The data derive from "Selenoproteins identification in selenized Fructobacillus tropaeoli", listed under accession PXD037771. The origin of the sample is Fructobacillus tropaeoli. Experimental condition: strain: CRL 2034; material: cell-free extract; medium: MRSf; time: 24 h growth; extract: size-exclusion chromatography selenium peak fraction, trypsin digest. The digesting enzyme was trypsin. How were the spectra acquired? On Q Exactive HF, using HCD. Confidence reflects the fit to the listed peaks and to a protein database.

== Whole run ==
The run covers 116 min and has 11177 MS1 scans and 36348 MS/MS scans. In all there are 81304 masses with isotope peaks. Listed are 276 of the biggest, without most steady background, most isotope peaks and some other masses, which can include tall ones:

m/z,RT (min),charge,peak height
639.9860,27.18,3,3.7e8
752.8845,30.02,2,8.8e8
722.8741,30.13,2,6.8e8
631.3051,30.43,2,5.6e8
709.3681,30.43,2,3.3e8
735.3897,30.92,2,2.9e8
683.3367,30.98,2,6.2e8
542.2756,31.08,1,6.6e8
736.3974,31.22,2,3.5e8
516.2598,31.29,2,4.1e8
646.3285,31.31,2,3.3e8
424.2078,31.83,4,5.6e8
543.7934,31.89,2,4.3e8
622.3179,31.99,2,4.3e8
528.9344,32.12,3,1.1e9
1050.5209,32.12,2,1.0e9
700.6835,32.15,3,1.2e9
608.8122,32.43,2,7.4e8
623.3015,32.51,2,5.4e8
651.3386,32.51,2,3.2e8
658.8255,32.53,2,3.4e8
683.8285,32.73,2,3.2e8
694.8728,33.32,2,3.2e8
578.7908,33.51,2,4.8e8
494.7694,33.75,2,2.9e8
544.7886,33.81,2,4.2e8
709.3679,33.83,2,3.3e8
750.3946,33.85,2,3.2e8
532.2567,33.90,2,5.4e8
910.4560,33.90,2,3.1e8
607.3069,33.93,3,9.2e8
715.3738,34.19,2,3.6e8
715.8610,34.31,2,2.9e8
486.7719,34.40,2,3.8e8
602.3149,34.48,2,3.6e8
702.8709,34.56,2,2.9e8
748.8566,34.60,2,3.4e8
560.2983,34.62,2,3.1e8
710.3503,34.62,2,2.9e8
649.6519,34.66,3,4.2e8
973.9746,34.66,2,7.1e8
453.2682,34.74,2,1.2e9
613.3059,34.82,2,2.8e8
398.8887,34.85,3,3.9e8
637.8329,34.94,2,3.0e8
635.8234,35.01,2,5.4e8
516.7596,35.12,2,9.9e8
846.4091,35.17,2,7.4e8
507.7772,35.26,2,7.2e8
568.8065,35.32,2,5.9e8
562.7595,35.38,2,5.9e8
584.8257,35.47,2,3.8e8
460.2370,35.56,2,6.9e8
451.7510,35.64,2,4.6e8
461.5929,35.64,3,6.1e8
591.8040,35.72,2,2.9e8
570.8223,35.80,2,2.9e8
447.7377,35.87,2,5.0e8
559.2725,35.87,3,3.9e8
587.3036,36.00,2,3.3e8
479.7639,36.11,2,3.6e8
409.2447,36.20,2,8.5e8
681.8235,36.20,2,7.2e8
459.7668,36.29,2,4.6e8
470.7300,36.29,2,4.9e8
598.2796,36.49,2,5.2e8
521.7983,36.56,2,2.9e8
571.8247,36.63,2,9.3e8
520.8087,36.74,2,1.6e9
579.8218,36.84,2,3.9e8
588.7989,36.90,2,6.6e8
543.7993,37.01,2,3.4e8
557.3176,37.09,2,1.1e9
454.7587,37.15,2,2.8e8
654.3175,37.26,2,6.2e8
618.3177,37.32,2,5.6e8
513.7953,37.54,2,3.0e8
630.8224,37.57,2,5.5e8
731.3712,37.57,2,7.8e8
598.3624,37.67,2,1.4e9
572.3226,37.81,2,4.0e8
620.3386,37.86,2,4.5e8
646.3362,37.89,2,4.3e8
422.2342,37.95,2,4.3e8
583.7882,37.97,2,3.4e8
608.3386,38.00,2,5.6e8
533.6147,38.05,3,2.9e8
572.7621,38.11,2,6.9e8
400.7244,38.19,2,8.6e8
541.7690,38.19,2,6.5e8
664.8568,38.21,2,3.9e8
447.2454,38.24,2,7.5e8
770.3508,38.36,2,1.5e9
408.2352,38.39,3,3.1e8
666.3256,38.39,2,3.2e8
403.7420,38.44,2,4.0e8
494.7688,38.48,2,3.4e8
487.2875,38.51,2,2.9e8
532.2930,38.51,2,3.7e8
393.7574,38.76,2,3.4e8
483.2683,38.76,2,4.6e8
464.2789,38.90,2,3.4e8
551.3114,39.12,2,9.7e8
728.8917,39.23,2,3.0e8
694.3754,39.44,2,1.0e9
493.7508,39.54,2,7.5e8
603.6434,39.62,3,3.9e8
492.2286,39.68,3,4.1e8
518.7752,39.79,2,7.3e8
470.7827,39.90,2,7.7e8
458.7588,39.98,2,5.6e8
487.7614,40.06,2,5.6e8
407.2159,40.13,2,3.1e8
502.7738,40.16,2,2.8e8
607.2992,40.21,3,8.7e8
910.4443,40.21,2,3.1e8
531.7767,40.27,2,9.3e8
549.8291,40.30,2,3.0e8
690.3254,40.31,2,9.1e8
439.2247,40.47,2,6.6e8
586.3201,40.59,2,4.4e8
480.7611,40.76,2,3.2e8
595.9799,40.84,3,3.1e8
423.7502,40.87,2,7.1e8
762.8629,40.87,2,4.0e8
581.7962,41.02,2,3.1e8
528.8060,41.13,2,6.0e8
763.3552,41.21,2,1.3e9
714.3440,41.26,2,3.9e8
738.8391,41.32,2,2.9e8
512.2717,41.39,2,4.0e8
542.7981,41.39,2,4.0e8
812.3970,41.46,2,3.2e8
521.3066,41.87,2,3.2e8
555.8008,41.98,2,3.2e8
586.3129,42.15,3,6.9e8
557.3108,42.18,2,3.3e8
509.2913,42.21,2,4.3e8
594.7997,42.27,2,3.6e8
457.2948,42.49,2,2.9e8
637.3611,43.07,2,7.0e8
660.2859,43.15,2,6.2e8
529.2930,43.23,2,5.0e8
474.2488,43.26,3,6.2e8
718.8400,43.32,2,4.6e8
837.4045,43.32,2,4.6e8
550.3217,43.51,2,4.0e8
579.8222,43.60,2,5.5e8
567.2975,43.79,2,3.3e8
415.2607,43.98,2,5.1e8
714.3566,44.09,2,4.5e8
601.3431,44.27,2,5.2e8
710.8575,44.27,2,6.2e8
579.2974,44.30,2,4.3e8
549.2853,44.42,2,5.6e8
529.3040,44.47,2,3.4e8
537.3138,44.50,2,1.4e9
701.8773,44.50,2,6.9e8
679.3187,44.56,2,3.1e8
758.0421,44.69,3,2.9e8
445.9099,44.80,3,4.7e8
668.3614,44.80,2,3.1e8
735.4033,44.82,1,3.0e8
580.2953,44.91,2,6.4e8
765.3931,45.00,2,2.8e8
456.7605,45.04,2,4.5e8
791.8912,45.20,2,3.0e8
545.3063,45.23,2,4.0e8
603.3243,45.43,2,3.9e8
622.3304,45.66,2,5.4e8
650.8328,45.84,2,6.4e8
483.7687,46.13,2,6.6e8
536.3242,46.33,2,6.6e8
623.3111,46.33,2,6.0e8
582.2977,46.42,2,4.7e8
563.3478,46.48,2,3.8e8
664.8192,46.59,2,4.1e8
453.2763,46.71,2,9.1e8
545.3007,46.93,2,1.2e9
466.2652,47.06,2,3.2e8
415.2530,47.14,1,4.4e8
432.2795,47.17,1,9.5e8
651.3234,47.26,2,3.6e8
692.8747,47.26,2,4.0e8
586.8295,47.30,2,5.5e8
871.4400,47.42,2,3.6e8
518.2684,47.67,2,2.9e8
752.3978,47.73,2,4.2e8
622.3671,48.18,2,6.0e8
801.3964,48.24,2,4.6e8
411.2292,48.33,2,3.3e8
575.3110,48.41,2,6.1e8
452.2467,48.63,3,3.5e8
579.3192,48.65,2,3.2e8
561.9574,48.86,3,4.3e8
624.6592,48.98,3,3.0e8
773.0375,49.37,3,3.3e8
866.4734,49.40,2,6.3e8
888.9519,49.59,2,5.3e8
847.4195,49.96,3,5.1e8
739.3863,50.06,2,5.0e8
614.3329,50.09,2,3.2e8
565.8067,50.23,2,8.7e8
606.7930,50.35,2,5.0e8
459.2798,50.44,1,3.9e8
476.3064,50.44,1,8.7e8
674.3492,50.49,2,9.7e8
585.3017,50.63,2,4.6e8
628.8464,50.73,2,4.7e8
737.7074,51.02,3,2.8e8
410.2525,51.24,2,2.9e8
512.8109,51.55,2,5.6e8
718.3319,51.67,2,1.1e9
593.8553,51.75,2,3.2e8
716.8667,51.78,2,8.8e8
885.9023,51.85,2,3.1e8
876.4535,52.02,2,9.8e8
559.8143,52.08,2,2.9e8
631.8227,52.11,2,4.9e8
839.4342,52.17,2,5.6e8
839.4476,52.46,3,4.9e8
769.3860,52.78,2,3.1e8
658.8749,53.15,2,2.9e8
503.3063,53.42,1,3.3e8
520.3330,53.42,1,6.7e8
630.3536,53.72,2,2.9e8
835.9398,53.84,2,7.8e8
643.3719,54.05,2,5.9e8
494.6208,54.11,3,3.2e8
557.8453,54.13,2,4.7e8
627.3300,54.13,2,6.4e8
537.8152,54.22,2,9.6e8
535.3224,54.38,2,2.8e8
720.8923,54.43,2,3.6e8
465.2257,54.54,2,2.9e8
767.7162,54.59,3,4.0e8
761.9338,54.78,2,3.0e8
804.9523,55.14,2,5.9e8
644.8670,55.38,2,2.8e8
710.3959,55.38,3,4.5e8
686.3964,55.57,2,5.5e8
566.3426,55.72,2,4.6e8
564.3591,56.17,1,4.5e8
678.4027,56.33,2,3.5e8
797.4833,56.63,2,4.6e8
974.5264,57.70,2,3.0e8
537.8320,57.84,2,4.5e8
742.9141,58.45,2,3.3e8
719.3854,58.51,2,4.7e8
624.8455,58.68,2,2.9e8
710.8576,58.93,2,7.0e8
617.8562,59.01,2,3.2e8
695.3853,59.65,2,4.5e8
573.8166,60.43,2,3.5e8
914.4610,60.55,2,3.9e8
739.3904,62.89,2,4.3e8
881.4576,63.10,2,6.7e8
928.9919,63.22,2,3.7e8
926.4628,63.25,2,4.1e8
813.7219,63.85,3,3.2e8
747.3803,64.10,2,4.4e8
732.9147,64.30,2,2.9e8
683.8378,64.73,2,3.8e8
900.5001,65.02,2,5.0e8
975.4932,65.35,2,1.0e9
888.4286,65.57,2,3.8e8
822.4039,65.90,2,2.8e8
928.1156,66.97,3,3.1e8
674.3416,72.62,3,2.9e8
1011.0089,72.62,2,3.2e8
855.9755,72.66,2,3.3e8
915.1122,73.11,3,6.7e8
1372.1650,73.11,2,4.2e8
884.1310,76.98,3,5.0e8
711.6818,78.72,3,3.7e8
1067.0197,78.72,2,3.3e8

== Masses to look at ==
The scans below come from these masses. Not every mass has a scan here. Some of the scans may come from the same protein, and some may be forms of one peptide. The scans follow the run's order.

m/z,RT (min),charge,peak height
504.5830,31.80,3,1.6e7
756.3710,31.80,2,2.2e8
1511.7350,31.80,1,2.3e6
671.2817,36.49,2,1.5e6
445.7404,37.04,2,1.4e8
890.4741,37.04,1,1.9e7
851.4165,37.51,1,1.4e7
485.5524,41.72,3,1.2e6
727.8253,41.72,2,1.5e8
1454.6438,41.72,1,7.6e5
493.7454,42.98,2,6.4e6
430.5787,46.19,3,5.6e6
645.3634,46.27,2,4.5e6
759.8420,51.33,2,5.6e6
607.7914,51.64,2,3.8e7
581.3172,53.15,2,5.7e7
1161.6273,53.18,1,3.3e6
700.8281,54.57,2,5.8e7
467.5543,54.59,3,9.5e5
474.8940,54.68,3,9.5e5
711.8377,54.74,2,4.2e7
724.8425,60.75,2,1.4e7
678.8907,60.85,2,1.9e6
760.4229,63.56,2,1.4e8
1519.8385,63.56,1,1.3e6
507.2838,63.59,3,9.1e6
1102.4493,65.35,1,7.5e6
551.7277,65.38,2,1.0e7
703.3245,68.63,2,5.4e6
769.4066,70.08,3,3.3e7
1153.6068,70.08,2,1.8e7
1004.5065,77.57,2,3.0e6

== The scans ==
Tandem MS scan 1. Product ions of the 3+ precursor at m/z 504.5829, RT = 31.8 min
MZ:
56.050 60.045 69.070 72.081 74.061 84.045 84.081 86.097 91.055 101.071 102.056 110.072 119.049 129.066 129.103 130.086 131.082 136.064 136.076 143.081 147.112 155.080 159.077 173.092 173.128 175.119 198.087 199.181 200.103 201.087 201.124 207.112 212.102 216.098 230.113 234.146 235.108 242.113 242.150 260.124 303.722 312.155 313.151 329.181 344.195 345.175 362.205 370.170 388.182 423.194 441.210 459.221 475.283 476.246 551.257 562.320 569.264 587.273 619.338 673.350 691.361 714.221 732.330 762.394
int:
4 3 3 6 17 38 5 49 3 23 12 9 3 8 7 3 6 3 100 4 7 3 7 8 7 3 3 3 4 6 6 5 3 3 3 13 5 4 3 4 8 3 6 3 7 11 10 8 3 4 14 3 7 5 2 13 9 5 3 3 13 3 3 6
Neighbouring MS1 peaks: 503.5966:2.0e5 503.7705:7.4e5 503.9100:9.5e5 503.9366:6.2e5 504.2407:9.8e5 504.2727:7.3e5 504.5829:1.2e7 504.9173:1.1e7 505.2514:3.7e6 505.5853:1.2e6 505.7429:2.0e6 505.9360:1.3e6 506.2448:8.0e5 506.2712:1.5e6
Identified fragments: 147.112 is y1; 74.061 is y1++; 234.146 is y2; 362.205 is y3; 475.283 is y4; 562.320 is y5; 691.361 is y6; 762.394 is y7; 159.077 is b2; 260.124 is b3; 388.182 is b5; 459.221 is b6; 587.273 is b7; 129.103 is y1-H2O; 130.086 is y1-NH3; 344.195 is y3-H2O; 345.175 is y3-NH3; 173.092 is y3-NH3++; 673.350 is y6-H2O; 242.113 is b3-H2O; 313.151 is b4-H2O; 370.170 is b5-H2O; 441.210 is b6-H2O; 569.264 is b7-H2O; 732.330 is b8-H2O; 131.082 is a2; 129.066 is int(AG); 173.128 is int(SI-CO); 198.087 is int(QS-H2O); 200.103 is int(AQ); 201.087 is int(AE); 201.124 is int(SI); 207.112 is int(YA-CO); 212.102 is int(GTA-H2O); 216.098 is int(QS); 230.113 is int(GTA); 235.108 is int(YA); 242.150 is int(IQ); 329.181 is int(SIQ); 60.045 is imm S; 84.045 is imm E-H2O; 84.081 is imm K-NH3; 86.097 is imm L/I; 101.071 is imm Q; 102.056 is imm E; 136.076 is imm Y
Putative peptide: TGTAGAQYAESIQSK - 99%

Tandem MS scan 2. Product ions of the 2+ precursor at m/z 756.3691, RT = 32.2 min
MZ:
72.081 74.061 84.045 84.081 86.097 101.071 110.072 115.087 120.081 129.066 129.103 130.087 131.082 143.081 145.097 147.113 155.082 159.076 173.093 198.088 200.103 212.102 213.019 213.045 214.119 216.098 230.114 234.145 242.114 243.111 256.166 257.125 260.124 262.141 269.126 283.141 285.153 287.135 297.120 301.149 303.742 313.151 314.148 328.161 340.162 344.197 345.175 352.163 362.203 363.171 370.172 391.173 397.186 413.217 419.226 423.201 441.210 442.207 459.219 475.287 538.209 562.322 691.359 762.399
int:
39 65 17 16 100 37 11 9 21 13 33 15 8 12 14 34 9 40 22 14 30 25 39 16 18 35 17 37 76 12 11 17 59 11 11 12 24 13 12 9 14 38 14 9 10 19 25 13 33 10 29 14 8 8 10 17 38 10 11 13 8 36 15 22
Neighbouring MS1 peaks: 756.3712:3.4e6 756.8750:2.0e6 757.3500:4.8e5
The same neutral mass as scan 1, in a different charge state and at about the same time. The peaks in common include scan 1's b6, y1, y2, y3, y4, y5, y6 and y7.
Identified fragments: 147.113 is y1; 234.145 is y2; 362.203 is y3; 475.287 is y4; 562.322 is y5; 691.359 is y6; 762.399 is y7; 159.076 is b2; 260.124 is b3; 459.219 is b6; 129.103 is y1-H2O; 130.087 is y1-NH3; 344.197 is y3-H2O; 345.175 is y3-NH3; 242.114 is b3-H2O; 313.151 is b4-H2O; 370.172 is b5-H2O; 441.210 is b6-H2O; 74.061 is a1; 131.082 is a2; 129.066 is int(AG); 145.097 is int(TA-CO); 155.082 is int(TA-H2O); 173.093 is int(TA); 198.088 is int(QS-H2O); 200.103 is int(AQ); 212.102 is int(GTA-H2O); 216.098 is int(QS); 230.114 is int(GTA); 257.125 is int(GAQ); 287.135 is int(GTAG); 301.149 is int(TAGA); 328.161 is int(AGAQ); 84.045 is imm E-H2O; 84.081 is imm K-NH3; 86.097 is imm L/I; 101.071 is imm Q
Putative peptide: TGTAGAQYAESIQSK - 99%

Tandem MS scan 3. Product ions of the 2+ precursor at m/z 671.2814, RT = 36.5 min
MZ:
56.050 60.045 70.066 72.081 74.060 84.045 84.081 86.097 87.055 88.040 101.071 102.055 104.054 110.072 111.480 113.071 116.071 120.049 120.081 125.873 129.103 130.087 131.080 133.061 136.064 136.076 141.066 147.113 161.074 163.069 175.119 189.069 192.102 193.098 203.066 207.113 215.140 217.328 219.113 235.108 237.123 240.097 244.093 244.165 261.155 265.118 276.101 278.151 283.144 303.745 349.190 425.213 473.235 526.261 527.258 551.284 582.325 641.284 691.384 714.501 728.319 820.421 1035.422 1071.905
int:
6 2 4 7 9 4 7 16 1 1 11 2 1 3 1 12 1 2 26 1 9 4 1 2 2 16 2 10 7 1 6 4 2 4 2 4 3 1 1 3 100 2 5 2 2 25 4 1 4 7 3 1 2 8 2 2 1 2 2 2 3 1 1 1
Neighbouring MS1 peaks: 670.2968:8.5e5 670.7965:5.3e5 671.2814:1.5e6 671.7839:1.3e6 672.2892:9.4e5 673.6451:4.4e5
Identified fragments: 175.119 is y1; 425.213 is y3; 526.261 is y4; 641.284 is y5; 728.319 is y6; 265.118 is b2; 74.060 is a1; 237.123 is a2; 203.066 is int(SD); 207.113 is int(FS-CO); 235.108 is int(FS); 60.045 is imm S; 88.040 is imm D; 120.081 is imm F; 136.076 is imm Y
Putative peptide: TYFSDSDTSYR - 75%; anything else - 25%

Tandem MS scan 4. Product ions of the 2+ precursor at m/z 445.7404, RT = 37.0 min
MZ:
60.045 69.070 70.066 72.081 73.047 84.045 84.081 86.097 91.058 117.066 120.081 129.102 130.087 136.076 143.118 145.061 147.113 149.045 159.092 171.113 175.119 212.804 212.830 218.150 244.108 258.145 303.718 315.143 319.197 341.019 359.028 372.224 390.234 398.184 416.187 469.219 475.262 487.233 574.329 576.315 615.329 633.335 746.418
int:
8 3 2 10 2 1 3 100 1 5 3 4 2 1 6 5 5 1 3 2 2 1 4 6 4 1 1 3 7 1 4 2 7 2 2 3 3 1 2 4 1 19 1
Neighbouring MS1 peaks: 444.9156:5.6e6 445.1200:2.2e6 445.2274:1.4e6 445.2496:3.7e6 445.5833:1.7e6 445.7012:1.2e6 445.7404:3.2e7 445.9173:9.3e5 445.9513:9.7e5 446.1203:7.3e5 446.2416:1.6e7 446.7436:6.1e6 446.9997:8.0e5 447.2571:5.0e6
Identified fragments: 147.113 is y1; 218.150 is y2; 319.197 is y3; 390.234 is y4; 576.315 is y5; 633.335 is y6; 746.418 is y7; 145.061 is b2; 258.145 is b3; 129.102 is y1-H2O; 130.087 is y1-NH3; 372.224 is y4-H2O; 615.329 is y6-H2O; 60.045 is a1; 117.066 is a2; 143.118 is int(GI-CO); 171.113 is int(GI); 244.108 is int(GW); 315.143 is int(GWA); 84.081 is imm K-NH3; 86.097 is imm L/I; 159.092 is imm W
Putative peptide: SGIGWATAK - 99%

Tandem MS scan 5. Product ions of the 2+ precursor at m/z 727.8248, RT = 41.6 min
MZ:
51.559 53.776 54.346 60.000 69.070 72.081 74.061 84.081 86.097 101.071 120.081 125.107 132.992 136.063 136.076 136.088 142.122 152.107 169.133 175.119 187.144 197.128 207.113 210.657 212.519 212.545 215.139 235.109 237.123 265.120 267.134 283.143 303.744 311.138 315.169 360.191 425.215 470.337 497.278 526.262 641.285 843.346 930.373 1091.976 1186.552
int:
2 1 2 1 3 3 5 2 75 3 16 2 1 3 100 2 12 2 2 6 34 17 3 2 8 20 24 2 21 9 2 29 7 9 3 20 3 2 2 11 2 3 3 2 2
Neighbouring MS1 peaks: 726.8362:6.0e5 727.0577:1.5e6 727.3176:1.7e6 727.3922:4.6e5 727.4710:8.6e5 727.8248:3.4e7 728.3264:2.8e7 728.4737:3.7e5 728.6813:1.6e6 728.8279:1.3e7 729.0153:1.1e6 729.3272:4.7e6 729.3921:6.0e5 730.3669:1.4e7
Identified fragments: 175.119 is y1; 425.215 is y3; 526.262 is y4; 641.285 is y5; 843.346 is y7; 930.373 is y8; 215.139 is b2; 197.128 is b2-H2O; 360.191 is b3-H2O; 187.144 is a2; 207.113 is int(FS-CO); 235.109 is int(FS); 237.123 is int(TY-CO); 265.120 is int(TY); 283.143 is int(YF-CO); 311.138 is int(YF); 74.061 is imm T; 86.097 is imm L/I; 120.081 is imm F; 136.076 is imm Y
Putative peptide: ITYFSDSDTSYR - 99%

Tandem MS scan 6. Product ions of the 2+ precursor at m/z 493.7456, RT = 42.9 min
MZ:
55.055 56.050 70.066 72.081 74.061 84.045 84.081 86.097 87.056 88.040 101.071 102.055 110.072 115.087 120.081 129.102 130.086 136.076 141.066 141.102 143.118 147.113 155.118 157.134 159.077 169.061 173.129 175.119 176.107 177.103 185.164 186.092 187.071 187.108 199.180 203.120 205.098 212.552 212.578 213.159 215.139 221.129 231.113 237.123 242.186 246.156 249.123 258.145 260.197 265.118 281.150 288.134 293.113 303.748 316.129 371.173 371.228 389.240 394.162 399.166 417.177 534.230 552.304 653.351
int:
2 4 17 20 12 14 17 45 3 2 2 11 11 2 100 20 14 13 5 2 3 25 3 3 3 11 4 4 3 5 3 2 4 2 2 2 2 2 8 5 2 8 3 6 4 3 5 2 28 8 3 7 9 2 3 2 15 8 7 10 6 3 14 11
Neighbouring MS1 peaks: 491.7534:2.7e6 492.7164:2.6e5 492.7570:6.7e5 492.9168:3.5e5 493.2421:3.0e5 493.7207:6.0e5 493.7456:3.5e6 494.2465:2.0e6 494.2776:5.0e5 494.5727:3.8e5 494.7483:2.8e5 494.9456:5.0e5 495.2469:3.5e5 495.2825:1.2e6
Identified fragments: 147.113 is y1; 260.197 is y2; 389.240 is y3; 552.304 is y4; 653.351 is y5; 187.071 is b2; 129.102 is y1-H2O; 130.086 is y1-NH3; 242.186 is y2-H2O; 371.228 is y3-H2O; 169.061 is b2-H2O; 316.129 is b3-H2O; 417.177 is b4-H2O; 102.055 is a1; 159.077 is a2; 177.103 is int(GF-CO); 205.098 is int(GF); 221.129 is int(FT-CO); 231.113 is int(FT-H2O); 237.123 is int(TY-CO); 249.123 is int(FT); 265.118 is int(TY); 293.113 is int(YE); 394.162 is int(TYE); 74.061 is imm T; 84.045 is imm E-H2O; 84.081 is imm K-NH3; 86.097 is imm L/I; 120.081 is imm F; 136.076 is imm Y
Putative peptide: EGFTYELK - 99%

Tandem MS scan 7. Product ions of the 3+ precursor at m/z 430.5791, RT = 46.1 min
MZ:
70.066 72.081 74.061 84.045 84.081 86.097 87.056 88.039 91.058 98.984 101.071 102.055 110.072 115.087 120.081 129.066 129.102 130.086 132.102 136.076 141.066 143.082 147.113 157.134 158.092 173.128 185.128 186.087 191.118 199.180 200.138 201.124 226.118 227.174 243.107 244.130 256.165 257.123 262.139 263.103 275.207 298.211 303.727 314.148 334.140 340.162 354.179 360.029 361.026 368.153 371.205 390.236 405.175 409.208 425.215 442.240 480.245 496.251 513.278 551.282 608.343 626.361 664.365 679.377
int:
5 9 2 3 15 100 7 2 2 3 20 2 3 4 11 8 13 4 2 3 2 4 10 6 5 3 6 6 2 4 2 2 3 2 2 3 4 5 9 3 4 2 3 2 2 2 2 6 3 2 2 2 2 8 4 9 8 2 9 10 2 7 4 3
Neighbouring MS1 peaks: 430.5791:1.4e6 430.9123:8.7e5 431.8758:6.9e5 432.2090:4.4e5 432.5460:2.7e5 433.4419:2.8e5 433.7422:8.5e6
Identified fragments: 147.113 is y1; 74.061 is y1++; 262.139 is y2; 409.208 is y3; 480.245 is y4; 551.282 is y5; 664.365 is y6; 371.205 is b4; 442.240 is b5; 513.278 is b6; 626.361 is b7; 129.102 is y1-H2O; 130.086 is y1-NH3; 244.130 is y2-H2O; 120.081 is b3-H2O++; 354.179 is b4-NH3; 425.215 is b5-NH3; 496.251 is b6-NH3; 101.071 is int(GA-CO); 115.087 is int(AA-CO); 129.066 is int(GA); 143.082 is int(AA); 157.134 is int(AL-CO); 158.092 is int(AN-CO); 185.128 is int(AL); 186.087 is int(AN); 199.180 is int(LL-CO); 227.174 is int(LL); 243.107 is int(GAN); 256.165 is int(AAL); 257.123 is int(ANA); 263.103 is int(FD); 298.211 is int(ALL); 314.148 is int(GANA); 334.140 is int(AFD); 405.175 is int(AAFD); 84.081 is imm K-NH3; 86.097 is imm L/I; 87.056 is imm N; 88.039 is imm D
Putative peptide: KGANAALLAAFDK - 99%

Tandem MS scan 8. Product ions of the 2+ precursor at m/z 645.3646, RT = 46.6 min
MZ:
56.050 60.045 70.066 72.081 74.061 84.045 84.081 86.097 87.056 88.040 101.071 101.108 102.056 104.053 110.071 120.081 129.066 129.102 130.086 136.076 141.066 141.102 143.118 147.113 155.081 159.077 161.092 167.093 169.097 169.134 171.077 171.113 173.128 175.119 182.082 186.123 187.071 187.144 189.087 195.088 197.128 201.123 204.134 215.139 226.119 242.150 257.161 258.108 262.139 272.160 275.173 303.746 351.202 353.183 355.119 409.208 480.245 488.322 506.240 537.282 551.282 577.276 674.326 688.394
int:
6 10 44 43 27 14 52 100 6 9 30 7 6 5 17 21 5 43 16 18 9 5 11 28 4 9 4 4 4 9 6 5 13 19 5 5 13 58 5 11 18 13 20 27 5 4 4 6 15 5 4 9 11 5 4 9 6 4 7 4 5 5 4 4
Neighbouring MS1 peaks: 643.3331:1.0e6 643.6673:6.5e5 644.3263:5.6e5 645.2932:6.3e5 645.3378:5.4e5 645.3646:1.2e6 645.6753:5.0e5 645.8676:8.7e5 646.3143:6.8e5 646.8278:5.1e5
The same neutral mass as scan 7, in a different charge state and at about the same time. The peaks in common include scan 7's y1, y2, y3, y4 and y5.
Identified fragments: 147.113 is y1; 262.139 is y2; 409.208 is y3; 480.245 is y4; 551.282 is y5; 186.123 is b2; 257.161 is b3; 129.102 is y1-H2O; 130.086 is y1-NH3; 169.097 is b2-NH3; 101.108 is a1; 84.081 is imm K-NH3; 86.097 is imm L/I; 87.056 is imm N; 88.040 is imm D; 120.081 is imm F
Putative peptide: KGANAALLAAFDK - 99%

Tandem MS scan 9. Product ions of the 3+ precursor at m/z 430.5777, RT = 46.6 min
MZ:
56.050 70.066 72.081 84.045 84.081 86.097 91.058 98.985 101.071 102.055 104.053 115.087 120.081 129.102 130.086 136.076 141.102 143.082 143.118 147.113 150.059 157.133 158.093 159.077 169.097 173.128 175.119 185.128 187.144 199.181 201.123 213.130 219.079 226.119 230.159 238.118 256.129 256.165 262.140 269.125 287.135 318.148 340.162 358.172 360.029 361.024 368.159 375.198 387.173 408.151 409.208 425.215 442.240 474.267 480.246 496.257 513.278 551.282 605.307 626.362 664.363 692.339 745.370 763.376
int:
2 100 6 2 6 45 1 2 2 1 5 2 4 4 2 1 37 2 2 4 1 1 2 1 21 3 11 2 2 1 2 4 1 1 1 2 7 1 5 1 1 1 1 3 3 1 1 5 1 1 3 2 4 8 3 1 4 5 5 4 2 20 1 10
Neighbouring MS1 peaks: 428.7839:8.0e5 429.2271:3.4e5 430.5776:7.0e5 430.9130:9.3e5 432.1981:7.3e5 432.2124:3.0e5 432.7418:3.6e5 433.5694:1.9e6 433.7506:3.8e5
The same neutral mass as scan 8, at another charge and at about the same time. Recurring here: scan 8's y1, y2, y3, y4 and y5.
Identified fragments: 147.113 is y1; 262.140 is y2; 409.208 is y3; 480.246 is y4; 551.282 is y5; 664.363 is y6; 442.240 is b5; 513.278 is b6; 626.362 is b7; 129.102 is y1-H2O; 130.086 is y1-NH3; 169.097 is b2-NH3; 120.081 is b3-H2O++; 425.215 is b5-NH3; 256.165 is int(AAL); 84.081 is imm K-NH3; 86.097 is imm L/I
Putative peptide: KGANAALLAAFDK - 99%

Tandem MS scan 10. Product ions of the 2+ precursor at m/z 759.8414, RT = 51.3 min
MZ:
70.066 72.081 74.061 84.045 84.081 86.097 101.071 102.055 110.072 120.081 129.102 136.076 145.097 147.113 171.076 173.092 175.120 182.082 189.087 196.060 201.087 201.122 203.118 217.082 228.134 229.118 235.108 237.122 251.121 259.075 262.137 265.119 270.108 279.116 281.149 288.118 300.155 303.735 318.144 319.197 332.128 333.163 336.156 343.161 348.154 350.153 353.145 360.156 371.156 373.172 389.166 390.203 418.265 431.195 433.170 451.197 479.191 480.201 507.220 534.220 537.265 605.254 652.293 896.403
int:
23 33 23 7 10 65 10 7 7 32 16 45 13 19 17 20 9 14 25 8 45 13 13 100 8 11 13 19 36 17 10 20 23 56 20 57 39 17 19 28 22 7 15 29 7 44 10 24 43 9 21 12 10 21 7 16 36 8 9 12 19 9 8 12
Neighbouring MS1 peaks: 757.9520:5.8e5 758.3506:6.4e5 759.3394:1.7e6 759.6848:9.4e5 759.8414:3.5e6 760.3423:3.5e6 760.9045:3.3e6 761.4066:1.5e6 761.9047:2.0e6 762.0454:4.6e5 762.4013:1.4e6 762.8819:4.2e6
Identified fragments: 147.113 is y1; 262.137 is y2; 537.265 is y4; 652.293 is y5; 217.082 is b2; 288.118 is b3; 389.166 is b4; 129.102 is y1-H2O; 373.172 is y3-NH3; 270.108 is b3-H2O; 371.156 is b4-H2O; 534.220 is b5-H2O; 605.254 is b6-H2O; 74.061 is a1; 189.087 is a2; 318.144 is int(ATY-H2O); 336.156 is int(ATY); 360.156 is int(PFD); 431.195 is int(APFD); 507.220 is int(PFDF); 70.066 is imm P; 84.045 is imm Q-NH3; 84.081 is imm K-NH3; 101.071 is imm Q; 120.081 is imm F; 136.076 is imm Y
Putative peptide: TDATYAPFDFQDK - 99%

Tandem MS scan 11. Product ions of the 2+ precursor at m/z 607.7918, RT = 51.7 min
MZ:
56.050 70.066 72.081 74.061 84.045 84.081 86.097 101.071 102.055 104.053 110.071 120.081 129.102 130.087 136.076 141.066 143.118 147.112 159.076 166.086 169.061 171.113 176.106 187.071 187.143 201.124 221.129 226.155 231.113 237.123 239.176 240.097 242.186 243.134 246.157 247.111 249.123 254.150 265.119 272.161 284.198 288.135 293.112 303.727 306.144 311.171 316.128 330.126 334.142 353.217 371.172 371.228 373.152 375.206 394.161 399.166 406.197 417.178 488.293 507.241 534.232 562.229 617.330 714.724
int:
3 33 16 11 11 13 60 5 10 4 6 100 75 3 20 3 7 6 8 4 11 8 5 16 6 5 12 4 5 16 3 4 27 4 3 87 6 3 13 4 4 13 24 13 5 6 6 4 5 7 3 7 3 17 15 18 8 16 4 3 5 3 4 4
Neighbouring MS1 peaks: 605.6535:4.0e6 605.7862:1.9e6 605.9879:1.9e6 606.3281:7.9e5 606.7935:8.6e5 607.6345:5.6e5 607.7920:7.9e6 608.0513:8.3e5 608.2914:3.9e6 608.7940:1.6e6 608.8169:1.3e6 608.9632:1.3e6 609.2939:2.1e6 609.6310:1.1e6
Relative to scan 6, this peptide measures about 228.09 Da heavier. Shared peaks include that scan's b2. Moved by the same mass: that scan's y1 to 375.206 (y3 here), y2 to 488.293 (y4 here), y3 to 617.330 (y5 here).
Identified fragments: 247.111 is y2; 375.206 is y3; 488.293 is y4; 617.330 is y5; 187.071 is b2; 334.142 is b3; 169.061 is b2-H2O; 316.128 is b3-H2O; 417.178 is b4-H2O; 102.055 is a1; 159.076 is a2; 306.144 is a3; 221.129 is int(FT-CO); 226.155 is int(KP); 231.113 is int(FT-H2O); 237.123 is int(TY-CO); 242.186 is int(LK); 243.134 is int(EL); 249.123 is int(FT); 265.119 is int(TY); 293.112 is int(YE); 353.217 is int(ELK-H2O); 371.228 is int(ELK); 394.161 is int(TYE); 406.197 is int(YEL); 507.241 is int(TYEL); 70.066 is imm P; 74.061 is imm T; 84.045 is imm E-H2O; 84.081 is imm K-NH3; 86.097 is imm L/I; 104.053 is imm M; 120.081 is imm F; 136.076 is imm Y
Putative peptide: EGFTYELKPM - 99%

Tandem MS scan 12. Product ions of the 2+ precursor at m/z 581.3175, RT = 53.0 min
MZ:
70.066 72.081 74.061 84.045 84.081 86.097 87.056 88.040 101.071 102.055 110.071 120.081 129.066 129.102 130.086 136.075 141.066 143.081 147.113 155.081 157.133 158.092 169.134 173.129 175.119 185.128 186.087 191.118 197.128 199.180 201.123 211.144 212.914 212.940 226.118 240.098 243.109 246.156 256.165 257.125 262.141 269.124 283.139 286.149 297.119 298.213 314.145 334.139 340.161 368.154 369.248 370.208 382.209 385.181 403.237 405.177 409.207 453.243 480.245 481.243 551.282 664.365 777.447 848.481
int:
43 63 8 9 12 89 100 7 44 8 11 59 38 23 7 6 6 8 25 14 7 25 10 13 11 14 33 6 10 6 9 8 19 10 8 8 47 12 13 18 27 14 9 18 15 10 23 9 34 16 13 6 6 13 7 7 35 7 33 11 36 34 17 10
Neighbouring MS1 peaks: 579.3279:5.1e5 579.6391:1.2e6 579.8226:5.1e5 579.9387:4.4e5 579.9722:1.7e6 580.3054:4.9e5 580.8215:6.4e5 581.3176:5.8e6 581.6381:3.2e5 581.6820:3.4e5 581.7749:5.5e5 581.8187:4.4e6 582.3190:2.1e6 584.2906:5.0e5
Against scan 9, this peptide measures about 128.09 Da lighter. The peaks in common include scan 9's y1, y2, y3, y4, y5 and y6. Shifted by that mass: scan 9's b5 to 314.145 (b4 here), b6 to 385.181 (b5 here).
Identified fragments: 147.113 is y1; 262.141 is y2; 409.207 is y3; 480.245 is y4; 551.282 is y5; 664.365 is y6; 777.447 is y7; 848.481 is y8; 129.066 is b2; 243.109 is b3; 314.145 is b4; 385.181 is b5; 129.102 is y1-H2O; 130.086 is y1-NH3; 297.119 is b4-NH3; 368.154 is b5-NH3; 481.243 is b6-NH3; 101.071 is a2; 286.149 is a4; 143.081 is int(AA); 157.133 is int(AL-CO); 158.092 is int(AN-CO); 185.128 is int(AL); 186.087 is int(AN); 256.165 is int(AAL); 257.125 is int(ANA); 298.213 is int(ALL); 334.139 is int(AFD); 369.248 is int(AALL); 370.208 is int(NAAL); 405.177 is int(AAFD); 84.081 is imm K-NH3; 86.097 is imm L/I; 87.056 is imm N; 88.040 is imm D; 120.081 is imm F
Putative peptide: GANAALLAAFDK - 99%

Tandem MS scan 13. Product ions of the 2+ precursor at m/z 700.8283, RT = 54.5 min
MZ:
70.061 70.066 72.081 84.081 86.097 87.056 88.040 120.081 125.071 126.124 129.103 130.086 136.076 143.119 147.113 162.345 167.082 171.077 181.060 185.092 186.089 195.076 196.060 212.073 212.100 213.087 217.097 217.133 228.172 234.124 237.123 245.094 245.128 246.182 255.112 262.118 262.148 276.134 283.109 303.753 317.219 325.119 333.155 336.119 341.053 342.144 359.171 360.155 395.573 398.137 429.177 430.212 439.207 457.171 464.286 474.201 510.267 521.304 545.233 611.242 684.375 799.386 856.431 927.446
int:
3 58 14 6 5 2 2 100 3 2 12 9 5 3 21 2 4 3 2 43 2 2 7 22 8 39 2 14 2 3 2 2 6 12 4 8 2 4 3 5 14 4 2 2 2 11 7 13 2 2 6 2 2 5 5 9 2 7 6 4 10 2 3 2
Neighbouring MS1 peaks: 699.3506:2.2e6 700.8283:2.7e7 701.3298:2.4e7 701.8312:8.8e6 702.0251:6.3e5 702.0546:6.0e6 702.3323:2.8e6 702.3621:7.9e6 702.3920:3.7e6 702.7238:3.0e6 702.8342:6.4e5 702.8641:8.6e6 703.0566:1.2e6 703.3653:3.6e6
Identified fragments: 147.113 is y1; 246.182 is y2; 317.219 is y3; 464.286 is y4; 521.304 is y5; 684.375 is y6; 799.386 is y7; 856.431 is y8; 927.446 is y9; 213.087 is b2; 360.155 is b3; 474.201 is b4; 545.233 is b5; 129.103 is y1-H2O; 130.086 is y1-NH3; 228.172 is y2-H2O; 195.076 is b2-H2O; 342.144 is b3-H2O; 457.171 is b4-NH3; 88.040 is a1; 185.092 is a2; 186.089 is int(NA); 217.133 is int(PF-CO); 234.124 is int(FN-CO); 245.128 is int(PF); 262.118 is int(FN); 276.134 is int(GFA); 333.155 is int(FNA); 336.119 is int(GDY); 359.171 is int(PFN); 430.212 is int(PFNA); 70.066 is imm P; 72.081 is imm V; 84.081 is imm K-NH3; 87.056 is imm N; 120.081 is imm F; 136.076 is imm Y
Putative peptide: DPFNAGDYGFAVK - 99%

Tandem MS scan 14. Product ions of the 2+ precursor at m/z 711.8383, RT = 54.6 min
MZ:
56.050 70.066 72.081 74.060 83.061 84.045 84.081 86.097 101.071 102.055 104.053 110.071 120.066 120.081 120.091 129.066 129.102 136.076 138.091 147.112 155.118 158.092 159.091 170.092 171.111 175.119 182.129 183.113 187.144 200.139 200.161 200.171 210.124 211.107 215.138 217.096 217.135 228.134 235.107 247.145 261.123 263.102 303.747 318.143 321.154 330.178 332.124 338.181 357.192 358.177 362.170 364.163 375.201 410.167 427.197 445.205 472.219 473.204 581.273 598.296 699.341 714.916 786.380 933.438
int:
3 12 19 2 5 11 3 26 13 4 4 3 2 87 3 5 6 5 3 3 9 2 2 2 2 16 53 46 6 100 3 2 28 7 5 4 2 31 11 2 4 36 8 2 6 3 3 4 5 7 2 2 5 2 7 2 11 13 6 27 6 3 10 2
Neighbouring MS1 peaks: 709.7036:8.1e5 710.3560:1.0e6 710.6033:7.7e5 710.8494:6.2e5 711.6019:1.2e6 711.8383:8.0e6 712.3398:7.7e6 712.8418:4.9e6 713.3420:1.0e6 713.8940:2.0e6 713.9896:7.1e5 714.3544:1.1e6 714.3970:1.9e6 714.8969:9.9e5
Identified fragments: 175.119 is y1; 338.181 is y2; 598.296 is y4; 699.341 is y5; 786.380 is y6; 933.438 is y7; 228.134 is b2; 375.201 is b3; 158.092 is y1-NH3; 321.154 is y2-NH3; 581.273 is y4-NH3; 210.124 is b2-H2O; 211.107 is b2-NH3; 357.192 is b3-H2O; 358.177 is b3-NH3; 472.219 is b4-H2O; 473.204 is b4-NH3; 101.071 is a1; 200.139 is a2; 217.096 is int(FS-H2O); 235.107 is int(FS); 247.145 is int(VF); 261.123 is int(PY); 263.102 is int(FD); 362.170 is int(VFD); 410.167 is int(FDF); 70.066 is imm P; 72.081 is imm V; 74.060 is imm T; 84.045 is imm Q-NH3; 120.081 is imm F; 136.076 is imm Y
Putative peptide: QVFDFSTPYYR - 99%

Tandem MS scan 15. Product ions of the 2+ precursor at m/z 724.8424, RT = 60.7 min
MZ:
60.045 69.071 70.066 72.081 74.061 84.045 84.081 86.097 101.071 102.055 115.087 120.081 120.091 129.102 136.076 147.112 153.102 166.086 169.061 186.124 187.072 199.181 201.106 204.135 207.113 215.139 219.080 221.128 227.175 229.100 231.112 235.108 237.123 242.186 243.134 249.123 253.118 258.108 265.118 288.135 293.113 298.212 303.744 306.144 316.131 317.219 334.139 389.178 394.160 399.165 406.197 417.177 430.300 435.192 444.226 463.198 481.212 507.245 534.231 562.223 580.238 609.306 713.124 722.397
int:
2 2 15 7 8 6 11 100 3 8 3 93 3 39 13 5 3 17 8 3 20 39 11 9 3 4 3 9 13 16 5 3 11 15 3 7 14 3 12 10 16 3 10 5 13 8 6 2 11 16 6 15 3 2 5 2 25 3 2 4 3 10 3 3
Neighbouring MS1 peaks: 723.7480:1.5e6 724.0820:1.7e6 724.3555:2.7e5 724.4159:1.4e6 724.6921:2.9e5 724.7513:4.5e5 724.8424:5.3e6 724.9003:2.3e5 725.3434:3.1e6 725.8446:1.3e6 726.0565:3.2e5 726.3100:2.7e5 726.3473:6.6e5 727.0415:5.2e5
Compared with scan 11, this peptide measures about 234.10 Da heavier. Recurring here: scan 11's b2 and b3. Moved by the same mass: that scan's y2 to 481.212 (y4 here), y3 to 609.306 (y5 here), y4 to 722.397 (y6 here).
Identified fragments: 166.086 is y1; 253.118 is y2; 481.212 is y4; 609.306 is y5; 722.397 is y6; 187.072 is b2; 334.139 is b3; 435.192 is b4; 235.108 is y2-H2O; 463.198 is y4-H2O; 169.061 is b2-H2O; 316.131 is b3-H2O; 417.177 is b4-H2O; 580.238 is b5-H2O; 102.055 is a1; 306.144 is a3; 201.106 is int(PM-CO); 215.139 is int(EL-CO); 219.080 is int(MS); 221.128 is int(FT-CO); 229.100 is int(PM); 231.112 is int(FT-H2O); 237.123 is int(TY-CO); 242.186 is int(LK); 243.134 is int(EL); 249.123 is int(FT); 265.118 is int(TY); 293.113 is int(YE); 394.160 is int(TYE); 406.197 is int(YEL); 444.226 is int(KPMS); 507.245 is int(TYEL); 60.045 is imm S; 70.066 is imm P; 74.061 is imm T; 84.045 is imm E-H2O; 84.081 is imm K-NH3; 86.097 is imm L/I; 120.081 is imm F; 136.076 is imm Y
Putative peptide: EGFTYELKPMSF - 99%

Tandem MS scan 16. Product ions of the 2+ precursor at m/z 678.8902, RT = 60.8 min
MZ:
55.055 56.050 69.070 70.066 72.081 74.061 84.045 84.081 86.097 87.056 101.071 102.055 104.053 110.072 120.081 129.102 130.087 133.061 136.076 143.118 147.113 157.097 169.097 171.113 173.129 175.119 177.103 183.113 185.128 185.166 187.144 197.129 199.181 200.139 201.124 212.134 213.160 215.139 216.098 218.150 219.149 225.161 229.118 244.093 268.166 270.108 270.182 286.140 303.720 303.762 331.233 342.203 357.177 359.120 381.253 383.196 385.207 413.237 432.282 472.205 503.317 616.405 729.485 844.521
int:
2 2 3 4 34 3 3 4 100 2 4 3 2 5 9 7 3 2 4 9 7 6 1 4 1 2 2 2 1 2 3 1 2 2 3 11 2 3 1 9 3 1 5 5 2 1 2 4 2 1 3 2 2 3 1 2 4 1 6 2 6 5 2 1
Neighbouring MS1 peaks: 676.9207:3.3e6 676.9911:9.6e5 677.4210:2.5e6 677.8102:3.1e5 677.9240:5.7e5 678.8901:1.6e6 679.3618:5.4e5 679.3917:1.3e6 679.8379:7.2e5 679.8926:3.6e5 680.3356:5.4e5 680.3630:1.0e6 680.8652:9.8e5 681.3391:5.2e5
Identified fragments: 147.113 is y1; 218.150 is y2; 331.233 is y3; 432.282 is y4; 503.317 is y5; 616.405 is y6; 729.485 is y7; 844.521 is y8; 157.097 is b2; 270.182 is b3; 385.207 is b4; 130.087 is y1-NH3; 200.139 is y2-H2O; 201.124 is y2-NH3; 129.102 is a2; 143.118 is int(GI-CO); 171.113 is int(GI); 185.128 is int(LA); 187.144 is int(TI-CO); 197.129 is int(TI-H2O); 215.139 is int(TI); 216.098 is int(DQ-CO); 229.118 is int(ID); 244.093 is int(DQ); 286.140 is int(GID); 342.203 is int(DIL); 357.177 is int(IDQ); 359.120 is int(DQD); 413.237 is int(DILA); 472.205 is int(IDQD); 72.081 is imm V; 74.061 is imm T; 84.045 is imm Q-NH3; 84.081 is imm K-NH3; 86.097 is imm L/I; 101.071 is imm Q
Putative peptide: VGIDQDILATIAK - 99%

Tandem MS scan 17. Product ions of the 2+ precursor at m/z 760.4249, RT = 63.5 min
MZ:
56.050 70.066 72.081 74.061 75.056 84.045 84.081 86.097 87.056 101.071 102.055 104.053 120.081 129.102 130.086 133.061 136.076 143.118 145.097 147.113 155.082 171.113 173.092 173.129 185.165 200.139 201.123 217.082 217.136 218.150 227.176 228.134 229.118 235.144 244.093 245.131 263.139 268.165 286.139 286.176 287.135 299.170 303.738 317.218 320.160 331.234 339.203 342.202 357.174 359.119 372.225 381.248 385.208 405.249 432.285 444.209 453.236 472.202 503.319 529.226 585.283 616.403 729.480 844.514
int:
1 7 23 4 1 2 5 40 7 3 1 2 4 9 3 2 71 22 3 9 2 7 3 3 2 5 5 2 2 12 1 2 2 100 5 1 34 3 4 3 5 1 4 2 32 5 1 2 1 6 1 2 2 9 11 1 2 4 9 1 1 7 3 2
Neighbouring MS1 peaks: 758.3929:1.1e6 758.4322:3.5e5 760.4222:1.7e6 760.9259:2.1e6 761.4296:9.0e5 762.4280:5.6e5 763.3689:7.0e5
Against scan 16, the neutral mass is about 163.07 Da heavier. Recurring here: that scan's y1, y2, y3, y4, y5, y6, y7 and y8. Shifted by that mass: that scan's b2 to 320.160 (b3 here).
Identified fragments: 147.113 is y1; 218.150 is y2; 331.234 is y3; 432.285 is y4; 503.319 is y5; 616.403 is y6; 729.480 is y7; 844.514 is y8; 263.139 is b2; 320.160 is b3; 129.102 is y1-H2O; 130.086 is y1-NH3; 200.139 is y2-H2O; 201.123 is y2-NH3; 245.131 is b2-H2O; 235.144 is a2; 143.118 is int(GI-CO); 145.097 is int(AT-CO); 155.082 is int(AT-H2O); 171.113 is int(GI); 173.092 is int(AT); 227.176 is int(IL); 229.118 is int(ID); 244.093 is int(DQ); 268.165 is int(LAT-H2O); 286.139 is int(GID); 286.176 is int(LAT); 342.202 is int(DIL); 357.174 is int(IDQ); 359.119 is int(DQD); 385.208 is int(VGID); 472.202 is int(IDQD); 72.081 is imm V; 74.061 is imm T; 84.045 is imm Q-NH3; 84.081 is imm K-NH3; 86.097 is imm L/I; 101.071 is imm Q; 136.076 is imm Y
Putative peptide: YVGIDQDILATIAK - 99%

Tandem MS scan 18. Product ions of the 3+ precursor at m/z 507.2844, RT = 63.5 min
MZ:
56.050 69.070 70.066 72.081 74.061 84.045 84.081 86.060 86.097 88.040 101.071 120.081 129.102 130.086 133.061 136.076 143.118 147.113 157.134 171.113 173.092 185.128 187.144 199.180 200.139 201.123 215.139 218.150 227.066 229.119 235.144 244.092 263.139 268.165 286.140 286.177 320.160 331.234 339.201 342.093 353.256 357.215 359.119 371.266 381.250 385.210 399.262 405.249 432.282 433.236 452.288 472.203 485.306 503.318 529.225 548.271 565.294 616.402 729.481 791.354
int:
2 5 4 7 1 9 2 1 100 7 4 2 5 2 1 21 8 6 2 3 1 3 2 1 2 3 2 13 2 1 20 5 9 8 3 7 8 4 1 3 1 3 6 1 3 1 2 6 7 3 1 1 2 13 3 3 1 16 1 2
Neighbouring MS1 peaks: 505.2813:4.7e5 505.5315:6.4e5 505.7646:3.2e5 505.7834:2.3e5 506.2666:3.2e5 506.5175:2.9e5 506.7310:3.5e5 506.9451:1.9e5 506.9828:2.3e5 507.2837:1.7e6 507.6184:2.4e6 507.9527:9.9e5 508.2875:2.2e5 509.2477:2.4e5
The same neutral mass as scan 17, in a different charge state and at about the same time. Recurring here: that scan's b3, y1, y2, y3, y4, y5, y6 and y7.
Identified fragments: 147.113 is y1; 74.061 is y1++; 218.150 is y2; 331.234 is y3; 432.282 is y4; 503.318 is y5; 616.402 is y6; 729.481 is y7; 263.139 is b2; 320.160 is b3; 548.271 is b5; 791.354 is b7; 129.102 is y1-H2O; 130.086 is y1-NH3; 200.139 is y2-H2O; 201.123 is y2-NH3; 485.306 is y5-H2O; 235.144 is a2; 143.118 is int(GI-CO); 157.134 is int(LA-CO); 171.113 is int(GI); 173.092 is int(AT); 185.128 is int(LA); 187.144 is int(TI-CO); 215.139 is int(TI); 229.119 is int(ID); 244.092 is int(DQ); 268.165 is int(LAT-H2O); 286.140 is int(GID); 286.177 is int(LAT); 357.215 is int(ATIA); 359.119 is int(DQD); 385.210 is int(VGID); 399.262 is int(ILAT); 472.203 is int(IDQD); 72.081 is imm V; 84.045 is imm Q-NH3; 84.081 is imm K-NH3; 86.097 is imm L/I; 88.040 is imm D; 101.071 is imm Q; 136.076 is imm Y
Putative peptide: YVGIDQDILATIAK - 99%

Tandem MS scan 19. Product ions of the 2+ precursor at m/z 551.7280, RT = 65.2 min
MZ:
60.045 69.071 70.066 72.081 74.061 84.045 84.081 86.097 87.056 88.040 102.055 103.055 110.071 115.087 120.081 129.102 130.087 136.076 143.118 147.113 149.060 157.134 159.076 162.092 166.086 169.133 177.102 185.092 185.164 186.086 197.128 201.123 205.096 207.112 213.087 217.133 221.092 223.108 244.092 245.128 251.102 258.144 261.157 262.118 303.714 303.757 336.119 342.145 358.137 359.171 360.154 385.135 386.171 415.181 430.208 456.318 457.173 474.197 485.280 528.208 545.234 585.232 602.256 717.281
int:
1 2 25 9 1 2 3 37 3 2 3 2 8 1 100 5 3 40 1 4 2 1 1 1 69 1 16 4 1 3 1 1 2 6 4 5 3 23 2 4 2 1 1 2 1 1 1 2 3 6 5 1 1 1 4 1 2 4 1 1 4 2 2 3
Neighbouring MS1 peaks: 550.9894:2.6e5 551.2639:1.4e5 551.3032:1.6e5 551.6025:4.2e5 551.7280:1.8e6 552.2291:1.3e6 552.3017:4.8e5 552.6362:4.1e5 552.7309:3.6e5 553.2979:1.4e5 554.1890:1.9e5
Compared with scan 13, this peptide measures about 298.20 Da lighter. The peaks in common include scan 13's b2, b3, b4 and b5. Shifted by that mass: that scan's y4 to 166.086 (y1 here), y5 to 223.108 (y2 here), y6 to 386.171 (y3 here).
Identified fragments: 166.086 is y1; 223.108 is y2; 386.171 is y3; 213.087 is b2; 360.154 is b3; 474.197 is b4; 545.234 is b5; 602.256 is b6; 717.281 is b7; 205.096 is y2-H2O; 342.145 is b3-H2O; 457.173 is b4-NH3; 528.208 is b5-NH3; 585.232 is b6-NH3; 88.040 is a1; 185.092 is a2; 186.086 is int(NA); 217.133 is int(PF-CO); 221.092 is int(YG); 244.092 is int(AGD); 245.128 is int(PF); 262.118 is int(FN); 336.119 is int(GDY); 358.137 is int(NAGD); 359.171 is int(PFN); 430.208 is int(PFNA); 70.066 is imm P; 87.056 is imm N; 120.081 is imm F; 136.076 is imm Y
Putative peptide: DPFNAGDYGF - 99%

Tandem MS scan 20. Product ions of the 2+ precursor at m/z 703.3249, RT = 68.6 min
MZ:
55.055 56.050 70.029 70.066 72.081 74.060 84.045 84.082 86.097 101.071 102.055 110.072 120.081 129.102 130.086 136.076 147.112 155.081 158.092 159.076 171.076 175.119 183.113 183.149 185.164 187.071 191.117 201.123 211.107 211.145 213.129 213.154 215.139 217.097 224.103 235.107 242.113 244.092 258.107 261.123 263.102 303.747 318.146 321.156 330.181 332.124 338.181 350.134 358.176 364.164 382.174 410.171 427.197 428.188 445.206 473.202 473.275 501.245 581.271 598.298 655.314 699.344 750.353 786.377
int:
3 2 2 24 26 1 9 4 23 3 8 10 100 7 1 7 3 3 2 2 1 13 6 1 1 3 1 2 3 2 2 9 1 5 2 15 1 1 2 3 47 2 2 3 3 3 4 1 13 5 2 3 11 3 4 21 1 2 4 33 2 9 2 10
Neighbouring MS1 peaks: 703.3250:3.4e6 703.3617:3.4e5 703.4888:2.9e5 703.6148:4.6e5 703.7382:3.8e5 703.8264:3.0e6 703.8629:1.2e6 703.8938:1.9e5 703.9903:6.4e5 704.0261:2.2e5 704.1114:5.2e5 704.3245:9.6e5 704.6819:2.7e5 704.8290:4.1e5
Compared with scan 14, the neutral mass is about 17.03 Da lighter. Recurring here: scan 14's y1, y2, y4, y5 and y6. Moved by the same mass: that scan's b2 to 211.107, b3 to 358.176.
Identified fragments: 175.119 is y1; 338.181 is y2; 501.245 is y3; 598.298 is y4; 699.344 is y5; 786.377 is y6; 211.107 is b2; 358.176 is b3; 473.202 is b4; 158.092 is y1-NH3; 321.156 is y2-NH3; 581.271 is y4-NH3; 84.045 is a1; 183.113 is a2; 330.181 is a3; 445.206 is a4; 217.097 is int(FS-H2O); 235.107 is int(FS); 261.123 is int(PY); 263.102 is int(FD); 332.124 is int(DFS-H2O); 350.134 is int(DFS); 410.171 is int(FDF); 70.066 is imm P; 72.081 is imm V; 74.060 is imm T; 101.071 is imm Q; 120.081 is imm F; 136.076 is imm Y
Putative peptide: (-17.03)-QVFDFSTPYYR - 99%

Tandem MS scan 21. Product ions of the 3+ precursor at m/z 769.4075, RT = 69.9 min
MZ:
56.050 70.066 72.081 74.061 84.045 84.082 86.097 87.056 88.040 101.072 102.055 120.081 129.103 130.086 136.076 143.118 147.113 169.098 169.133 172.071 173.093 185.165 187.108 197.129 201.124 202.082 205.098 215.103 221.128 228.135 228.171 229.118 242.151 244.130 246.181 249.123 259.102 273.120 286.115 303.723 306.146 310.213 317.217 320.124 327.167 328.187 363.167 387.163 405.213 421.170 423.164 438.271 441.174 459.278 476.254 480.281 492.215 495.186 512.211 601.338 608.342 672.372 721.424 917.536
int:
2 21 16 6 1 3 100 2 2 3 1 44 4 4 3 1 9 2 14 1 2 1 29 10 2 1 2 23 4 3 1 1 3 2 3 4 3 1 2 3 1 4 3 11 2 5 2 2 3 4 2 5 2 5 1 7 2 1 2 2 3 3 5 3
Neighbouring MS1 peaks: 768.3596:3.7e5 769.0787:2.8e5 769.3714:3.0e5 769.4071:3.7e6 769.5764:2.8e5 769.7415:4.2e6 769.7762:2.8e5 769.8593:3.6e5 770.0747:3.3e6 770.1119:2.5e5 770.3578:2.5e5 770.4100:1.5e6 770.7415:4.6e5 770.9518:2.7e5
Identified fragments: 147.113 is y1; 74.061 is y1++; 246.181 is y2; 317.217 is y3; 480.281 is y4; 608.342 is y5; 721.424 is y6; 917.536 is y8; 459.278 is y8++; 215.103 is b2; 328.187 is b3; 129.103 is y1-H2O; 130.086 is y1-NH3; 228.171 is y2-H2O; 88.040 is a1; 187.108 is a2; 169.133 is int(PV-CO); 172.071 is int(NG); 173.093 is int(TA); 197.129 is int(PV); 201.124 is int(DL-CO); 205.098 is int(FG); 221.128 is int(TF-CO); 228.135 is int(IN); 229.118 is int(DL); 242.151 is int(LQ); 244.130 is int(TAA); 249.123 is int(TF); 273.120 is int(GNT); 286.115 is int(NGN); 306.146 is int(TFG); 310.213 is int(LPV); 320.124 is int(FGD); 363.167 is int(QYA); 387.163 is int(NGNT); 405.213 is int(LQY); 421.170 is int(TFGD); 438.271 is int(PVLQ); 601.338 is int(PVLQY); 672.372 is int(PVLQYA); 70.066 is imm P; 72.081 is imm V; 84.045 is imm Q-NH3; 84.082 is imm K-NH3; 86.097 is imm L/I; 87.056 is imm N; 101.072 is imm Q; 120.081 is imm F; 136.076 is imm Y
Putative peptide: DVINGNTAATFGDLPVLQYAVK - 90%

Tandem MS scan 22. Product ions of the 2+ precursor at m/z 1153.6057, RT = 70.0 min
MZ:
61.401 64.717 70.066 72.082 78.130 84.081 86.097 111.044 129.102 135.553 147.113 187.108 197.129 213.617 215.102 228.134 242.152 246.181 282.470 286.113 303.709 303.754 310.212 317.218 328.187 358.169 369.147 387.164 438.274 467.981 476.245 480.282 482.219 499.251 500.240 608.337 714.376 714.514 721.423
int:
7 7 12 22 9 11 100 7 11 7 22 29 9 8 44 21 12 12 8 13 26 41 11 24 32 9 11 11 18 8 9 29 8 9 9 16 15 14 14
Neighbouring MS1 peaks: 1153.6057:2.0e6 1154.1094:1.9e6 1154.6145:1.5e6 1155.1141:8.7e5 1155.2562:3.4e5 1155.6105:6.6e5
The same neutral mass as scan 21, in a different charge state and at about the same time. Shared peaks include that scan's b2, b3, y1, y2, y3, y4, y5 and y6.
Identified fragments: 147.113 is y1; 246.181 is y2; 317.218 is y3; 480.282 is y4; 608.337 is y5; 721.423 is y6; 215.102 is b2; 328.187 is b3; 499.251 is b5; 129.102 is y1-H2O; 482.219 is b5-NH3; 187.108 is a2; 197.129 is int(PV); 228.134 is int(IN); 242.152 is int(LQ); 286.113 is int(NGN); 310.212 is int(LPV); 387.164 is int(NGNT); 438.274 is int(PVLQ); 70.066 is imm P; 72.082 is imm V; 84.081 is imm K-NH3; 86.097 is imm L/I
Putative peptide: DVINGNTAATFGDLPVLQYAVK - 90%

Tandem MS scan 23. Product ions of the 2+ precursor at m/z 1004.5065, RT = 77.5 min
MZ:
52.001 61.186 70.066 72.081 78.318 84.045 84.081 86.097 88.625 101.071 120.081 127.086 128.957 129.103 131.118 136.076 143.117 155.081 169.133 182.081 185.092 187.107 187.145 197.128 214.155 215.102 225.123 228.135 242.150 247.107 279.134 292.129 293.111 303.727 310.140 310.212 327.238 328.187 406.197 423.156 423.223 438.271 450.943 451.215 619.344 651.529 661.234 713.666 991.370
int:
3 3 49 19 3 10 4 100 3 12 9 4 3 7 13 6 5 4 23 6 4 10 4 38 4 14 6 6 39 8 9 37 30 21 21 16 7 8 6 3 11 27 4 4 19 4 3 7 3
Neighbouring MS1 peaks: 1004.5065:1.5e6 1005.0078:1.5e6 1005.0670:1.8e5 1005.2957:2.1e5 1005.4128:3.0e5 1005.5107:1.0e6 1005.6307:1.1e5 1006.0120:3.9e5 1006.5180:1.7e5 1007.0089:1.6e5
Relative to scan 22, the neutral mass is about 298.20 Da lighter. The peaks in common include that scan's b2 and b3. Shifted by that mass: that scan's y4 to 182.081 (y1 here), y5 to 310.140 (y2 here), y6 to 423.223 (y3 here).
Identified fragments: 182.081 is y1; 310.140 is y2; 423.223 is y3; 619.344 is y5; 215.102 is b2; 328.187 is b3; 292.129 is y2-H2O; 293.111 is y2-NH3; 406.197 is y3-NH3; 187.107 is a2; 169.133 is int(PV-CO); 197.128 is int(PV); 214.155 is int(LQ-CO); 228.135 is int(IN); 242.150 is int(LQ); 310.212 is int(LPV); 438.271 is int(PVLQ); 70.066 is imm P; 72.081 is imm V; 84.045 is imm Q-NH3; 86.097 is imm L/I; 101.071 is imm Q; 120.081 is imm F; 136.076 is imm Y
Putative peptide: DVINGNTAATFGDLPVLQY - 80%; anything else - 20%

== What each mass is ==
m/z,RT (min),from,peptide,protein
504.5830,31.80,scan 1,TGTAGAQYAESIQSK,Glutamine-binding protein/glutamine transport system permease (A0A3F3HFX7)
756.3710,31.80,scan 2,TGTAGAQYAESIQSK,Glutamine-binding protein/glutamine transport system permease (A0A3F3HFX7)
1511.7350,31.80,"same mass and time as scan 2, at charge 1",TGTAGAQYAESIQSK,Glutamine-binding protein/glutamine transport system permease (A0A3F3HFX7)
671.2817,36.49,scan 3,TYFSDSDTSYR (uncertain),"Glutamine-binding protein/glutamine transport system permease (A0A3F3HFX7), if the peptide is right"
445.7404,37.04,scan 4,SGIGWATAK,Glutamine-binding protein/glutamine transport system permease (A0A3F3HFX7)
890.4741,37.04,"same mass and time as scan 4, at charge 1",SGIGWATAK,Glutamine-binding protein/glutamine transport system permease (A0A3F3HFX7)
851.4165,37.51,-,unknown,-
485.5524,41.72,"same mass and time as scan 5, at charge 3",ITYFSDSDTSYR,Glutamine-binding protein/glutamine transport system permease (A0A3F3HFX7)
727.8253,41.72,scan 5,ITYFSDSDTSYR,Glutamine-binding protein/glutamine transport system permease (A0A3F3HFX7)
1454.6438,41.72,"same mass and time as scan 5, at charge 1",ITYFSDSDTSYR,Glutamine-binding protein/glutamine transport system permease (A0A3F3HFX7)
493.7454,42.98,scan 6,EGFTYELK,Glutamine-binding protein/glutamine transport system permease (A0A3F3HFX7)
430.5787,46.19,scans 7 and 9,KGANAALLAAFDK,Glutamine-binding protein/glutamine transport system permease (A0A3F3HFX7)
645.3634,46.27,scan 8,KGANAALLAAFDK,Glutamine-binding protein/glutamine transport system permease (A0A3F3HFX7)
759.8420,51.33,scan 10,TDATYAPFDFQDK,Glutamine-binding protein/glutamine transport system permease (A0A3F3HFX7)
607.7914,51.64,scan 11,EGFTYELKPM,Glutamine-binding protein/glutamine transport system permease (A0A3F3HFX7)
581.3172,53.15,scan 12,GANAALLAAFDK,Glutamine-binding protein/glutamine transport system permease (A0A3F3HFX7)
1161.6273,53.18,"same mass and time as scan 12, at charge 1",GANAALLAAFDK,Glutamine-binding protein/glutamine transport system permease (A0A3F3HFX7)
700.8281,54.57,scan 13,DPFNAGDYGFAVK,Glutamine-binding protein/glutamine transport system permease (A0A3F3HFX7)
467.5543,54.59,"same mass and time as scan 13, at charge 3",DPFNAGDYGFAVK,Glutamine-binding protein/glutamine transport system permease (A0A3F3HFX7)
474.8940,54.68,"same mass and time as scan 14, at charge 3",QVFDFSTPYYR,Glutamine-binding protein/glutamine transport system permease (A0A3F3HFX7)
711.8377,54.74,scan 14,QVFDFSTPYYR,Glutamine-binding protein/glutamine transport system permease (A0A3F3HFX7)
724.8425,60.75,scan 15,EGFTYELKPMSF,Glutamine-binding protein/glutamine transport system permease (A0A3F3HFX7)
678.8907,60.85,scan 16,VGIDQDILATIAK,Glutamine-binding protein/glutamine transport system permease (A0A3F3HFX7)
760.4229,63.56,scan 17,YVGIDQDILATIAK,Glutamine-binding protein/glutamine transport system permease (A0A3F3HFX7)
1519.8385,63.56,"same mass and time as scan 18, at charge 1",YVGIDQDILATIAK,Glutamine-binding protein/glutamine transport system permease (A0A3F3HFX7)
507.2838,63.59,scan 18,YVGIDQDILATIAK,Glutamine-binding protein/glutamine transport system permease (A0A3F3HFX7)
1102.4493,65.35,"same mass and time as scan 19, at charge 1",DPFNAGDYGF,Glutamine-binding protein/glutamine transport system permease (A0A3F3HFX7)
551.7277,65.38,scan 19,DPFNAGDYGF,Glutamine-binding protein/glutamine transport system permease (A0A3F3HFX7)
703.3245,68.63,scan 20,(-17.03)-QVFDFSTPYYR,Glutamine-binding protein/glutamine transport system permease (A0A3F3HFX7)
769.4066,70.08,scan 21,DVINGNTAATFGDLPVLQYAVK,Glutamine-binding protein/glutamine transport system permease (A0A3F3HFX7)
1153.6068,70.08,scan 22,DVINGNTAATFGDLPVLQYAVK,Glutamine-binding protein/glutamine transport system permease (A0A3F3HFX7)
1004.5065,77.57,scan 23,DVINGNTAATFGDLPVLQY (uncertain),"Glutamine-binding protein/glutamine transport system permease (A0A3F3HFX7), if the peptide is right"

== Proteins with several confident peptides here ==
- Scans 1, 2, 4, 5, 6, 7, 8, 9, 10, 11, 12, 13, 14, 15, 16, 17, 18, 19, 20, 21 and 22: 15 peptides of Glutamine-binding protein/glutamine transport system permease (FTRO_0060550, A0A3F3HFX7). These scans cover residues 37-49, 53-66, 68-79, 106-125, 144-158, 163-196 and 208-233 of its 482 residues. Scans 3 and 23 may belong here too.